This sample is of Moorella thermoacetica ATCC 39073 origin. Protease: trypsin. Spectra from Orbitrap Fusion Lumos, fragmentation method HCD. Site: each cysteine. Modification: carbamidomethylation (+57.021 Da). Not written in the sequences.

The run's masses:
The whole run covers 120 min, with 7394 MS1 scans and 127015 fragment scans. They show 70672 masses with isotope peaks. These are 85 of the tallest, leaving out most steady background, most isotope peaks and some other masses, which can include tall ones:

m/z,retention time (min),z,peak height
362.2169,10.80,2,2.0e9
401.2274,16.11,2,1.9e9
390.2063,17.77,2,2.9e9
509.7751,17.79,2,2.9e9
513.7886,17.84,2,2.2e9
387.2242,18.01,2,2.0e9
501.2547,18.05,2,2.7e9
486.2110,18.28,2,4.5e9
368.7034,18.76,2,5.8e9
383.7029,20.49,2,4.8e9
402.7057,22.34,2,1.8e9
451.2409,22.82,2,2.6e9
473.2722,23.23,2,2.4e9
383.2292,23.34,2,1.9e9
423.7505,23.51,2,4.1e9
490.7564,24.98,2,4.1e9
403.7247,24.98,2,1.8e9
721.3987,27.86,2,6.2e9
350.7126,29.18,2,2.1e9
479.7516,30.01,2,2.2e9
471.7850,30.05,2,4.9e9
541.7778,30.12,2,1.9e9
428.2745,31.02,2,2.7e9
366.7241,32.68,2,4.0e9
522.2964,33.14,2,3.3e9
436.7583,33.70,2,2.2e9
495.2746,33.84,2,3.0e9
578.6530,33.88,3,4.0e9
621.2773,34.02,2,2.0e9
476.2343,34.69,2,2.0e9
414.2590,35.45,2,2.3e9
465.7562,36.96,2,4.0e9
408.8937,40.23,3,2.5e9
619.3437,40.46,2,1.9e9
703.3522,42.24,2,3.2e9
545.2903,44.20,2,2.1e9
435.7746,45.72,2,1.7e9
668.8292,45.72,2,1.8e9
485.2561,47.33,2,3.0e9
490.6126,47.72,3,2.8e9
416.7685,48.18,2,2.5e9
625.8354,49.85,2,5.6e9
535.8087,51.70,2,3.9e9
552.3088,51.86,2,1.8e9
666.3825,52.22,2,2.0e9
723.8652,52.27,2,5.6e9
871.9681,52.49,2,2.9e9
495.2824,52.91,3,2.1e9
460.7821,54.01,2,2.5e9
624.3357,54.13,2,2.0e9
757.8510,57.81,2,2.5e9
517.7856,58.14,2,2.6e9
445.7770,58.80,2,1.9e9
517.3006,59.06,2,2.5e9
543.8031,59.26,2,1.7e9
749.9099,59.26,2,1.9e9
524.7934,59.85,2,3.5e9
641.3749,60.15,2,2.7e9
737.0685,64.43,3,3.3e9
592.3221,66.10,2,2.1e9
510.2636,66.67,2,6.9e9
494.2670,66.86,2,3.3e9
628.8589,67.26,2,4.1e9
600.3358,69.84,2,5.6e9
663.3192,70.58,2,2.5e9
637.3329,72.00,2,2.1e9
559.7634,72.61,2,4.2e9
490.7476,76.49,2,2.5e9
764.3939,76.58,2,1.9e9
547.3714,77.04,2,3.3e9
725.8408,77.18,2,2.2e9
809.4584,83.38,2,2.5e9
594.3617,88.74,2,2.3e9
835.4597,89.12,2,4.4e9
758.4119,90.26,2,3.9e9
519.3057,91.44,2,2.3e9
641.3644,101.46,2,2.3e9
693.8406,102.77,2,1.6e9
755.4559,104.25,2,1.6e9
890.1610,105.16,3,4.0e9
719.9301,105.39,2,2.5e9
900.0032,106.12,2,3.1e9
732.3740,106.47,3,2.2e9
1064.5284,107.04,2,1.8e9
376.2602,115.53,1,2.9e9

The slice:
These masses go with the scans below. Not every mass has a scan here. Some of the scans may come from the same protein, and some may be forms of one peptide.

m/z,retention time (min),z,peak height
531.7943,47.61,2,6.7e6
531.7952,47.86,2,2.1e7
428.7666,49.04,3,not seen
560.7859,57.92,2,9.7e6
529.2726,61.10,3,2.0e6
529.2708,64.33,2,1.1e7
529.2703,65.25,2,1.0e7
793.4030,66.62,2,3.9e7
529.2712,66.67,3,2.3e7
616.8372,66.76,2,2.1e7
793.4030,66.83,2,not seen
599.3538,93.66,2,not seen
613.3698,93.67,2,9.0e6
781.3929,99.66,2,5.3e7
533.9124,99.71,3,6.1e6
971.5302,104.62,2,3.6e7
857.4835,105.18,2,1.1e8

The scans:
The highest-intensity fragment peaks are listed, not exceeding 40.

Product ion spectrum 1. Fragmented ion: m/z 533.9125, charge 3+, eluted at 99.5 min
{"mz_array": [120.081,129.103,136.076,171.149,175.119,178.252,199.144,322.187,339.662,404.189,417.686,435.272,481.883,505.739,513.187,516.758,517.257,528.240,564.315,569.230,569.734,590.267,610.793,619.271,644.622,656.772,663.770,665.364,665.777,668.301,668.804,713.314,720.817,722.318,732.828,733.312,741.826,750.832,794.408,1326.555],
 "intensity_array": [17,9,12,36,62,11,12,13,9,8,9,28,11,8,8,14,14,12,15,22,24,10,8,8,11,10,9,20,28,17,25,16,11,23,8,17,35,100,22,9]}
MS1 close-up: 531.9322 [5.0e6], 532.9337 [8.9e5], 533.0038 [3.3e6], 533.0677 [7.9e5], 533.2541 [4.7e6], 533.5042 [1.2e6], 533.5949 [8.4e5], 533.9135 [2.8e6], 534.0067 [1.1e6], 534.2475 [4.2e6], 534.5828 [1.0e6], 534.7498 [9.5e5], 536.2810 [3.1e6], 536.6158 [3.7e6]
Peptide candidates:
#1 VGLGLAEAFNWNDR with a calcium ion in place of two protons (+37.947 Da); the site is not settled (about even, 40%)
#2 something unlisted (about even, 60%)
Interpreted peaks: 120.081: imm. F, 129.103: a2, 175.119: y1, 404.189: y3, 481.883: y12^3+, 528.240: parent-NH3^3+, 590.267: y4, 656.772: y11-H2O^2+, 665.777: y11^2+, 713.314: y12-H2O^2+, 722.318: y12^2+, 741.826: y13-H2O^2+, 750.832: y13^2+

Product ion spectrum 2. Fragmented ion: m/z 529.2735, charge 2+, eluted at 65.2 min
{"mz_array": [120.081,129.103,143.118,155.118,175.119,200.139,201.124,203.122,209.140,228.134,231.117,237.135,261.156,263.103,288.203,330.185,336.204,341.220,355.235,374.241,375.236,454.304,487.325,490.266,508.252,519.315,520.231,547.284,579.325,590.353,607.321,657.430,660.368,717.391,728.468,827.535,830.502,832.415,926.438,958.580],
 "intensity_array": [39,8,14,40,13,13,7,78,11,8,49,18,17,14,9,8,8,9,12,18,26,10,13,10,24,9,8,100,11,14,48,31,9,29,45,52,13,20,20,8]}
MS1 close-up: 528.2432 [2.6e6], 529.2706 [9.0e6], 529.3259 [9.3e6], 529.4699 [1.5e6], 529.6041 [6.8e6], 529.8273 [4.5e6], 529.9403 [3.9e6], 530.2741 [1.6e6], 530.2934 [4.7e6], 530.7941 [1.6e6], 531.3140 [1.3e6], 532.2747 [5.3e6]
Peptide candidates:
#1 HVVDGVFDGI (highly likely, 85%)
#2 something unlisted (less likely, 15%)
Interpreted peaks: 120.081: imm. F, 209.140: a2, 237.135: b2, 336.204: b3, 508.252: b5, 579.325: a6, 607.321: b6, 926.438: b9

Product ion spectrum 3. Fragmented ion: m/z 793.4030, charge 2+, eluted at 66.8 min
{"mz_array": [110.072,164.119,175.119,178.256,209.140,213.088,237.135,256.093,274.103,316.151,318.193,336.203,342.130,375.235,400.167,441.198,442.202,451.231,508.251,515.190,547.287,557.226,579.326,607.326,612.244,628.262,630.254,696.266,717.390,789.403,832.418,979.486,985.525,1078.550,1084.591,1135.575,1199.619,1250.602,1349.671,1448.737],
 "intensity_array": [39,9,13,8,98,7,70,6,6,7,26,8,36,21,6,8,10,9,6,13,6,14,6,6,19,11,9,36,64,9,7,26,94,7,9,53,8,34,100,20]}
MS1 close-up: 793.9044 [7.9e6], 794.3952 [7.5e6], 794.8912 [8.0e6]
Against scan 2, the neutral mass is about 528.26 Da heavier. The peaks in common include scan 2's b2, b3, b5 and b6.
Peptide candidates:
#1 HVVDGVFDGIGDVTR (almost certain, 99%)
Interpreted peaks: 110.072: imm. H, 175.119: y1, 209.140: a2, 237.135: b2, 316.151: int. DVT, 318.193: b3-H2O, 336.203: b3, 375.235: y3, 451.231: b4, 508.251: b5, 547.287: y5, 579.326: a6, 607.326: b6, 717.390: y7, 832.418: y8, 979.486: y9, 1078.550: y10, 1135.575: y11, 1250.602: y12, 1349.671: y13, 1448.737: y14

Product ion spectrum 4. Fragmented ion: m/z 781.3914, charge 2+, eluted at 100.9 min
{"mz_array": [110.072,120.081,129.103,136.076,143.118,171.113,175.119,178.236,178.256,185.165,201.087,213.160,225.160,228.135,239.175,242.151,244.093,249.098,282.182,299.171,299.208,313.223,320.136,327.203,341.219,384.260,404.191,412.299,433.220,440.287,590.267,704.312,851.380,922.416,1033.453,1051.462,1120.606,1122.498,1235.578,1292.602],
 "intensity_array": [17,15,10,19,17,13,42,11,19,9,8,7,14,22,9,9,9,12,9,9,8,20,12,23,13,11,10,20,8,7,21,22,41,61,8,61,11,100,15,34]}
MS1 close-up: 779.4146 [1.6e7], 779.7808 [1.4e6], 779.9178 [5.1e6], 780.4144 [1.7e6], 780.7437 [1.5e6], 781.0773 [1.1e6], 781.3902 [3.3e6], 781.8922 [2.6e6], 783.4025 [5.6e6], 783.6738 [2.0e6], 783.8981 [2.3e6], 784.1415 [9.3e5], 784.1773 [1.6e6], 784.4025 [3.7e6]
Peptide candidates:
#1 VGLGLAEAFNWNDR (almost certain, 99%)
Interpreted peaks: 120.081: imm. F, 129.103: a2, 143.118: int. GL-CO, 171.113: int. GL, 175.119: y1, 201.087: int. AE, 228.135: int. GLG, 242.151: int. GLA, 299.208: a4, 327.203: b4, 341.219: int. GLGL, 404.191: y3, 440.287: b5, 590.267: y4, 704.312: y5, 851.380: y6, 922.416: y7, 1033.453: y8-H2O, 1051.462: y8, 1122.498: y9, 1235.578: y10, 1292.602: y11

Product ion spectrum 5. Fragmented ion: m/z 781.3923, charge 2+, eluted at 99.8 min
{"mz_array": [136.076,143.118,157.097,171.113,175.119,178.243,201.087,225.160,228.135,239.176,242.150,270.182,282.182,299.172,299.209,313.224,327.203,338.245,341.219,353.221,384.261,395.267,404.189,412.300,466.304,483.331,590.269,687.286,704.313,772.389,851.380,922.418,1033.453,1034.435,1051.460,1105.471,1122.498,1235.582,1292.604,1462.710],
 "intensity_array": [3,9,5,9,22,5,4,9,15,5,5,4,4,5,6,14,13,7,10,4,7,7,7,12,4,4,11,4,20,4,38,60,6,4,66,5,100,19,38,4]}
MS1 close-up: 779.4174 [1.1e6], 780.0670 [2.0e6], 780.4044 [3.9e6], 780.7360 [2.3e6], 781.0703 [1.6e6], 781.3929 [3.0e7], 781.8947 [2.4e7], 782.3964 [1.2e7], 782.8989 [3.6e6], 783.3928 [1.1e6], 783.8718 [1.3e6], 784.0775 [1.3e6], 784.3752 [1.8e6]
Same precursor as scan 4. The peaks in common include scan 4's y4, y5, y6, y7, y8, y9, y10 and y11.
Peptide candidates:
#1 VGLGLAEAFNWNDR (almost certain, 99%)
Interpreted peaks: 143.118: int. GL-CO, 157.097: b2, 171.113: int. GL, 175.119: y1, 201.087: int. AE, 228.135: int. GLG, 242.150: int. GLA, 270.182: b3, 299.209: a4, 327.203: b4, 341.219: int. GLGL, 404.189: y3, 590.269: y4, 687.286: y5-NH3, 704.313: y5, 772.389: parent-H2O^2+, 851.380: y6, 922.418: y7, 1033.453: y8-H2O, 1034.435: y8-NH3, 1051.460: y8, 1105.471: y9-NH3, 1122.498: y9, 1235.582: y10, 1292.604: y11, 1462.710: y13

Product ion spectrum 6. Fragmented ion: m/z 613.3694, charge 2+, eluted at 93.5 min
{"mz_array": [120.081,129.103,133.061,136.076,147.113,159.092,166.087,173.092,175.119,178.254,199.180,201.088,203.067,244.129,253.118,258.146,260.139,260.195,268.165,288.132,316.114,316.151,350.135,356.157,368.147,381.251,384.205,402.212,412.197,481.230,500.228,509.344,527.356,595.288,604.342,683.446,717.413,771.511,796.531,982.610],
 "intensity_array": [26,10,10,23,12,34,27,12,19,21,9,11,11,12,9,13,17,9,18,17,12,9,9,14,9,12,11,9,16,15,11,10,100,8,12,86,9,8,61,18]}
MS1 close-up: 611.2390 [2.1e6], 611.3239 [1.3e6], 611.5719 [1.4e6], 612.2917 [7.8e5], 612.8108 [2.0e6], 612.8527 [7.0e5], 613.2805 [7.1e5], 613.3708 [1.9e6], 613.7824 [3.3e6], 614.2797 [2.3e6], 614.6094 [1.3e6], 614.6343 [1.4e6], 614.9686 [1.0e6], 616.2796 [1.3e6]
Peptide candidates:
#1 AATWLGVPGLLK (almost certain, 99%)
Interpreted peaks: 129.103: y1-H2O, 147.113: y1, 159.092: imm. W, 173.092: int. AT, 244.129: b3, 260.139: int. TW-CO, 260.195: y2, 268.165: int. PGL, 288.132: int. TW, 381.251: int. PGLL, 412.197: b4-H2O, 527.356: y5, 683.446: y7, 796.531: y8, 982.610: y9

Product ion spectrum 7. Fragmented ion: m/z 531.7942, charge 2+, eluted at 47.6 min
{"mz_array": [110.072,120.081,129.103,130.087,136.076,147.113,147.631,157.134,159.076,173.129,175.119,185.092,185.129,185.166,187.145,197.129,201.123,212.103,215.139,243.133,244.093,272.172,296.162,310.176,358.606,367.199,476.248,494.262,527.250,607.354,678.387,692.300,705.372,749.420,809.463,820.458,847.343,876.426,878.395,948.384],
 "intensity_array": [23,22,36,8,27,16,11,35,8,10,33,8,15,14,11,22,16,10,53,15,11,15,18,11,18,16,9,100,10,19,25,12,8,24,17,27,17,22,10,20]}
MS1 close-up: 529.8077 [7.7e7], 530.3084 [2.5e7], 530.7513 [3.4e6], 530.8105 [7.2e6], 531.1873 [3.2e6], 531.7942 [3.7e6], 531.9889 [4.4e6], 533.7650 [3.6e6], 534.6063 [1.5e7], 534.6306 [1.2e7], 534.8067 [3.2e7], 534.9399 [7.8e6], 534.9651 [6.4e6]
Peptide candidates:
#1 ELAAAIPSYK (almost certain, 99%)
Interpreted peaks: 129.103: y1-H2O, 130.087: y1-NH3, 136.076: imm. Y, 147.113: y1, 157.134: int. LA-CO, 185.092: int. PS, 185.129: int. LA, 215.139: a2, 243.133: b2, 296.162: b3-H2O, 310.176: y2, 367.199: b4-H2O, 476.248: y4-H2O, 494.262: y4, 678.387: y6, 749.420: y7, 820.458: y8

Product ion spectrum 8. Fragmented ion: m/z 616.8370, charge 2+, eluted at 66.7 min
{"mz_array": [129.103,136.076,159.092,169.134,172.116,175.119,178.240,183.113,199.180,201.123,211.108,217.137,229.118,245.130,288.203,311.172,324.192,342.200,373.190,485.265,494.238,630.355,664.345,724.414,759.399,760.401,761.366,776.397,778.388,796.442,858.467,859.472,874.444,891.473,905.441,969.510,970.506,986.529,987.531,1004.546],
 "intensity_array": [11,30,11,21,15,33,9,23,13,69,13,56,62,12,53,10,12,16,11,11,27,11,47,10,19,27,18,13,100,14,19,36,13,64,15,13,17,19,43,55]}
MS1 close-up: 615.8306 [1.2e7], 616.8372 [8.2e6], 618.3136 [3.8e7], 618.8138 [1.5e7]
Peptide candidates:
#1 EVLLNGITMSR (almost certain, 99%)
Interpreted peaks: 175.119: y1, 201.123: a2, 211.108: b2-H2O, 229.118: b2, 324.192: b3-H2O, 342.200: b3, 494.238: y4, 664.345: y6, 761.366: y7-NH3, 778.388: y7, 874.444: y8-NH3, 891.473: y8, 987.531: y9-NH3

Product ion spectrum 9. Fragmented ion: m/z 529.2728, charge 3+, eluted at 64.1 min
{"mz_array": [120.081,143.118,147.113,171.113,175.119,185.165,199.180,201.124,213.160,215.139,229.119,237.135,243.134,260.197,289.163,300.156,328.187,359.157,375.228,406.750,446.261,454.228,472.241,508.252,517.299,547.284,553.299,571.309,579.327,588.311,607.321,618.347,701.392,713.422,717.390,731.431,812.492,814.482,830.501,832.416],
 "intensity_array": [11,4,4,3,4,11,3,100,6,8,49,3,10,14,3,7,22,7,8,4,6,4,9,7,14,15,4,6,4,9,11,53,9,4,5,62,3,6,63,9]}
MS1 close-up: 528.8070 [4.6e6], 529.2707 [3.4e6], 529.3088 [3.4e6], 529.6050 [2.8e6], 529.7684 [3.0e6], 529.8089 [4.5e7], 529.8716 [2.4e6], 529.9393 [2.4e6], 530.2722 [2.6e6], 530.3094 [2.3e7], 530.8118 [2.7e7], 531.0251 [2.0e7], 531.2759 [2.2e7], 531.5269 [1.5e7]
Same neutral mass as scan 3, in a different charge state, but 3 min earlier. The peaks in common include scan 3's b2, b5, b6, y1, y5, y7 and y8.
Peptide candidates:
#1 HVVDGVFDGIGDVTR (highly likely, 90%)
Interpreted peaks: 120.081: imm. F, 175.119: y1, 237.135: b2, 508.252: b5, 547.284: y5, 579.327: a6, 607.321: b6, 717.390: y7, 832.416: y8
Probably co-isolated: DIVLTAADIK, 2+, precursor 529.81. Ions: 147.113: y1, 229.119: b2, 260.197: y2, 328.187: b3, 446.261: y4, 517.299: y5, 618.347: y6, 731.431: y7, 830.501: y8

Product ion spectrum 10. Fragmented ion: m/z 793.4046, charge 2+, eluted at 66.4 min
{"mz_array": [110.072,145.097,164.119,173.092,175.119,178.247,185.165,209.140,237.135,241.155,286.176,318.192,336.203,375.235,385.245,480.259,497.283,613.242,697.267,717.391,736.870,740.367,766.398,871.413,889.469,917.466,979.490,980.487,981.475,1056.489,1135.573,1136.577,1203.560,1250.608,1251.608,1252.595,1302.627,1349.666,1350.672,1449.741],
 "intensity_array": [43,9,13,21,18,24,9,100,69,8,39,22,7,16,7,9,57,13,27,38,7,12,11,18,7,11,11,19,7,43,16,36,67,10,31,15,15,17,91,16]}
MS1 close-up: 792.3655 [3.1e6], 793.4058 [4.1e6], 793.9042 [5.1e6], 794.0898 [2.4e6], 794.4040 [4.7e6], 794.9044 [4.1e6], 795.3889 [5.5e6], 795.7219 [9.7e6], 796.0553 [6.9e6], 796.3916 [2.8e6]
The same neutral mass as scan 9, in a different charge state, but 2 min later. Recurring here: scan 9's b2, y1 and y7.
Peptide candidates:
#1 HVVDGVFDGIGDVTR (almost certain, 99%)
Interpreted peaks: 110.072: imm. H, 175.119: y1, 209.140: a2, 237.135: b2, 318.192: b3-H2O, 336.203: b3, 375.235: y3, 717.391: y7, 979.490: y9, 1135.573: y11, 1250.608: y12, 1349.666: y13
Probably co-isolated: TALVFGQMNEPPGAR, 2+, precursor 794.40. Ions: 173.092: b2, 286.176: b3, 385.245: b4, 497.283: y5, 740.367: y7, 871.413: y8, 1056.489: y10, 1203.560: y11, 1302.627: y12

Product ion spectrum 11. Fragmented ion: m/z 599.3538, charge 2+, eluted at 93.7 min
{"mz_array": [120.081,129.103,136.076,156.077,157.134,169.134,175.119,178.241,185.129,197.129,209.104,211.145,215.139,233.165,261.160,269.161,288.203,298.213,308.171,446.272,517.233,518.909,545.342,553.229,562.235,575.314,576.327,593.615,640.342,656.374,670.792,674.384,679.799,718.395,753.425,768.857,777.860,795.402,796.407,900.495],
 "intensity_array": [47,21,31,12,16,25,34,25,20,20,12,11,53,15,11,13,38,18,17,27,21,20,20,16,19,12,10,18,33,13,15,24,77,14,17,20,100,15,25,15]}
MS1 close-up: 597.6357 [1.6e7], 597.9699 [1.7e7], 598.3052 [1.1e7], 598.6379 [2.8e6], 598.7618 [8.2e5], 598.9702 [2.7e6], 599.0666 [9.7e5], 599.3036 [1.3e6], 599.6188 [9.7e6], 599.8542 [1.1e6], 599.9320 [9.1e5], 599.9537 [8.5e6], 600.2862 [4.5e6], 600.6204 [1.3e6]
Peptide candidates:
#1 ALLFLGAGSVIH (almost certain, 99%)
Interpreted peaks: 120.081: imm. F, 156.077: y1, 157.134: a2, 185.129: b2, 269.161: y2, 298.213: b3, 640.342: y7, 753.425: y8, 900.495: y9

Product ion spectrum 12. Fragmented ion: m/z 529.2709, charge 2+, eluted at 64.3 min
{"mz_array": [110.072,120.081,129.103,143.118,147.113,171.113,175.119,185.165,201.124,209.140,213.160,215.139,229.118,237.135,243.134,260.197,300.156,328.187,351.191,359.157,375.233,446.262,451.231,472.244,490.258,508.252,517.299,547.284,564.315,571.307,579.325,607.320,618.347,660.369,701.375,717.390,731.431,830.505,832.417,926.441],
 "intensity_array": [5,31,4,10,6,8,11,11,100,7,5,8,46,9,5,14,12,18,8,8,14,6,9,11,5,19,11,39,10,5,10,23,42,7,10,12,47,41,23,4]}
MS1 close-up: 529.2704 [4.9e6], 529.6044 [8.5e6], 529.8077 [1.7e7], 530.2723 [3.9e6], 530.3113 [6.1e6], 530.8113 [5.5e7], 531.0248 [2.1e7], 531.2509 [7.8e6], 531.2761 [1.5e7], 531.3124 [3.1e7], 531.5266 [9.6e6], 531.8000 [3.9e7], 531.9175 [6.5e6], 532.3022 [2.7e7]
The same precursor as scan 2. Recurring here: that scan's b2, b5, b6 and b9.
Peptide candidates:
#1 HVVDGVFDGI (more likely than not, 65%)
#2 something unlisted (less likely, 35%)
Interpreted peaks: 110.072: imm. H, 120.081: imm. F, 171.113: y2-H2O, 209.140: a2, 237.135: b2, 451.231: b4, 508.252: b5, 579.325: a6, 607.320: b6, 926.441: b9

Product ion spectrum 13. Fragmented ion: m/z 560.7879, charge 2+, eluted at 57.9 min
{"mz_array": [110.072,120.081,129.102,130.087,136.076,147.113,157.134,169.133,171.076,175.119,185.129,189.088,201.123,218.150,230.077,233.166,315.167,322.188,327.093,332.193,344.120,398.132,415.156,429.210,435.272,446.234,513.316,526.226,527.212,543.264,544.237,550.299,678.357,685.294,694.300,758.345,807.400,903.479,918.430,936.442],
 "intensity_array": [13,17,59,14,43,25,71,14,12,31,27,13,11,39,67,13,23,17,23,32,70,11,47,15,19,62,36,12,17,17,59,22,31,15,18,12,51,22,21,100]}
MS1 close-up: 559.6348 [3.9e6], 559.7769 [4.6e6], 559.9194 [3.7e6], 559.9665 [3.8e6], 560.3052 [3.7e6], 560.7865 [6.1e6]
Peptide candidates:
#1 ALEEQDIFR (almost certain, 99%)
Interpreted peaks: 120.081: imm. F, 157.134: a2, 175.119: y1, 185.129: b2, 322.188: y2, 435.272: y3, 550.299: y4, 678.357: y5, 807.400: y6, 918.430: y7-H2O, 936.442: y7

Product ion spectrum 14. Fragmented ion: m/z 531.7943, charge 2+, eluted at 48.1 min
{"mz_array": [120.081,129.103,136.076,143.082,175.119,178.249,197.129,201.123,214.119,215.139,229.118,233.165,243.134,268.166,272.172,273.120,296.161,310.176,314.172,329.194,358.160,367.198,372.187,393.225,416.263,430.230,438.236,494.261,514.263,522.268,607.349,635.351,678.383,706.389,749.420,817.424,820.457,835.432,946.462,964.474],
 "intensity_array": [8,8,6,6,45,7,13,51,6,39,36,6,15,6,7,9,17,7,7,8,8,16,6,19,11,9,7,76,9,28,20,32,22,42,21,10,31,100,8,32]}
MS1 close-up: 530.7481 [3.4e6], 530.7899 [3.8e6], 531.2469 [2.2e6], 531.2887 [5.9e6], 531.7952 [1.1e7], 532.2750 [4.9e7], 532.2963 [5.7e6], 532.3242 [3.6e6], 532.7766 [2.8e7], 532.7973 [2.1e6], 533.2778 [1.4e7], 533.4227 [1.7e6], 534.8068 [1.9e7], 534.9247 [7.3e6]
The same precursor as scan 7 and at about the same time. Recurring here: that scan's b2, y2, y4, y6, y7 and y8.
Peptide candidates:
#1 ELAAAIPSYK (almost certain, 99%)
Interpreted peaks: 129.103: y1-H2O, 136.076: imm. Y, 214.119: int. AAA, 215.139: a2, 243.134: b2, 296.161: b3-H2O, 310.176: y2, 314.172: b3, 367.198: b4-H2O, 438.236: b5-H2O, 494.261: y4, 607.349: y5, 678.383: y6, 749.420: y7, 820.457: y8
Probably co-isolated: VEEALEFAR, 2+, precursor 532.27. Ions: 175.119: y1, 229.118: b2, 358.160: b3, 393.225: y3, 522.268: y4, 635.351: y5, 706.389: y6, 835.432: y7, 964.474: y8

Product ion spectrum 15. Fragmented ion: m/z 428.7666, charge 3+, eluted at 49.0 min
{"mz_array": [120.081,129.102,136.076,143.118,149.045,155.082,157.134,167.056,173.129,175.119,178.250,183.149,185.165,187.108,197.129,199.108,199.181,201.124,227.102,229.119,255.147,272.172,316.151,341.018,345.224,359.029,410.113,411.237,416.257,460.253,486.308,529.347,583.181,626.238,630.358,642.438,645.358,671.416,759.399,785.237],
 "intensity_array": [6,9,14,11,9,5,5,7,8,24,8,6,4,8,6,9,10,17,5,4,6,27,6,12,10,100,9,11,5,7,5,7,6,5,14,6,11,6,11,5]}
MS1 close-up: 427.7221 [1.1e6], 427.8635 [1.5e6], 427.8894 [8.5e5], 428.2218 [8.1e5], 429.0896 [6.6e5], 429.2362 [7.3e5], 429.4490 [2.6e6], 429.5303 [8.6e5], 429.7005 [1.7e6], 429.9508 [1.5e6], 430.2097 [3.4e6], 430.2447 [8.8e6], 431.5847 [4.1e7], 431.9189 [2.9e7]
Peptide candidates: unassigned

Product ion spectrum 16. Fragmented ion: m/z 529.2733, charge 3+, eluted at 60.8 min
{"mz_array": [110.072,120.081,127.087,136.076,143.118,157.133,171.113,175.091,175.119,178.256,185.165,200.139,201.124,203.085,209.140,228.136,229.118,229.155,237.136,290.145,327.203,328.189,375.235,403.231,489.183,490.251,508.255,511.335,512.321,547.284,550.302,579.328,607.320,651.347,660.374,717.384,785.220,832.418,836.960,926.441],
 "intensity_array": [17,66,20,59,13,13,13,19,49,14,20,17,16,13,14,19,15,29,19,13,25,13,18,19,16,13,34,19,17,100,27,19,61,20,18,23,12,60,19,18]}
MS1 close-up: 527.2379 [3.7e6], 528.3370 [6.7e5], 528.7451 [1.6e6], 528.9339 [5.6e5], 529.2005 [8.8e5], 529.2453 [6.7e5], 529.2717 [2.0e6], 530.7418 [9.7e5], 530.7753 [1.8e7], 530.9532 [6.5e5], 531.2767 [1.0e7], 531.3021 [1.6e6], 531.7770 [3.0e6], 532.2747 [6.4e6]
The same precursor as scan 9, but 3 min earlier. Shared peaks include that scan's b2, b5, b6, y1, y5, y7 and y8.
Peptide candidates:
#1 HVVDGVFDGIGDVTR (almost certain, 99%)
Interpreted peaks: 110.072: imm. H, 120.081: imm. F, 143.118: int. GI-CO, 171.113: int. GI, 175.119: y1, 201.124: int. VT, 209.140: a2, 228.136: int. GIG, 237.136: b2, 375.235: y3, 490.251: y9^2+, 508.255: b5, 547.284: y5, 579.328: a6, 607.320: b6, 660.374: y6, 717.384: y7, 832.418: y8, 926.441: b9

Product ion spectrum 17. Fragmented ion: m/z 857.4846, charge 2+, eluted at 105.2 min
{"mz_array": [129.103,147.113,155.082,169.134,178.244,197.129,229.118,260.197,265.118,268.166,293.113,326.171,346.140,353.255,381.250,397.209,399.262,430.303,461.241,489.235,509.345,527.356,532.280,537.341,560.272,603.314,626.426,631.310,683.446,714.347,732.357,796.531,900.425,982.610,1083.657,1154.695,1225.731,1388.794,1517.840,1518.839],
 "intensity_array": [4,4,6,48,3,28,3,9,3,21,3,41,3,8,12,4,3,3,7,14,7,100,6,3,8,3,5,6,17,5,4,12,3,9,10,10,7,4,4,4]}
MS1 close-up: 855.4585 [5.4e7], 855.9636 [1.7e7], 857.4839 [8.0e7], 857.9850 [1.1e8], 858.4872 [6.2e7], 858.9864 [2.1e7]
Against scan 6, this peptide measures about 488.23 Da heavier. Shared peaks include scan 6's y1, y2, y5, y7, y8 and y9. Moved by the same mass: that scan's b3 to 732.357 (b7 here).
Peptide candidates:
#1 PVEYAATWLGVPGLLK (almost certain, 99%)
Interpreted peaks: 129.103: y1-H2O, 147.113: y1, 155.082: int. PG, 169.134: a2, 197.129: b2, 229.118: int. VE, 260.197: y2, 265.118: int. EY-CO, 268.166: int. PGL, 293.113: int. EY, 326.171: b3, 381.250: int. PGLL, 430.303: y4, 461.241: a4, 489.235: b4, 527.356: y5, 532.280: a5, 560.272: b5, 603.314: a6, 626.426: y6, 631.310: b6, 683.446: y7, 714.347: b7-H2O, 732.357: b7, 796.531: y8, 900.425: b8-H2O, 982.610: y9, 1083.657: y10, 1154.695: y11, 1225.731: y12, 1388.794: y13, 1517.840: y14, 1518.839: y14 13C

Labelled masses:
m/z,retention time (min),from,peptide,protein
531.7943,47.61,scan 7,ELAAAIPSYK,NADH dehydrogenase subunit L (Q2RJT9)
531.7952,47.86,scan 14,ELAAAIPSYK,NADH dehydrogenase subunit L (Q2RJT9)
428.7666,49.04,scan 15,no label,-
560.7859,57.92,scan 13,ALEEQDIFR,NADH dehydrogenase subunit L (Q2RJT9)
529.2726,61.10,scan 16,HVVDGVFDGIGDVTR,NADH dehydrogenase subunit L (Q2RJT9)
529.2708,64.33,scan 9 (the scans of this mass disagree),HVVDGVFDGIGDVTR,NADH dehydrogenase subunit L (Q2RJT9)
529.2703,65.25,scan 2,HVVDGVFDGI,NADH dehydrogenase subunit L (Q2RJT9)
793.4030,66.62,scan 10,HVVDGVFDGIGDVTR,NADH dehydrogenase subunit L (Q2RJT9)
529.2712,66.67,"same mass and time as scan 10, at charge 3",HVVDGVFDGIGDVTR,NADH dehydrogenase subunit L (Q2RJT9)
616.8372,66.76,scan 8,EVLLNGITMSR,NADH dehydrogenase subunit L (Q2RJT9)
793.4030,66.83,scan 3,HVVDGVFDGIGDVTR,NADH dehydrogenase subunit L (Q2RJT9)
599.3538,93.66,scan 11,ALLFLGAGSVIH,NADH dehydrogenase subunit L (Q2RJT9)
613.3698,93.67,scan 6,AATWLGVPGLLK,NADH dehydrogenase subunit L (Q2RJT9)
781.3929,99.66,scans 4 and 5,VGLGLAEAFNWNDR,NADH dehydrogenase subunit L (Q2RJT9)
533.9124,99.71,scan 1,VGLGLAEAFNWNDR with a calcium ion in place of two protons (+37.947 Da) (unlocalised) (only a guess),"NADH dehydrogenase subunit L (Q2RJT9), if the peptide is right"
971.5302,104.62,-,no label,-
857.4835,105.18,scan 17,PVEYAATWLGVPGLLK,NADH dehydrogenase subunit L (Q2RJT9)

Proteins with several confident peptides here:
- Scans 2, 3, 4, 5, 6, 7, 8, 9, 10, 11, 13, 14, 16 and 17: 9 peptides of NADH dehydrogenase subunit L (Moth_0985, Q2RJT9). These scans cover residues 51-77, 202-211, 344-364 and 554-582 of its 624 residues. Scans 1 and 12 may belong here too.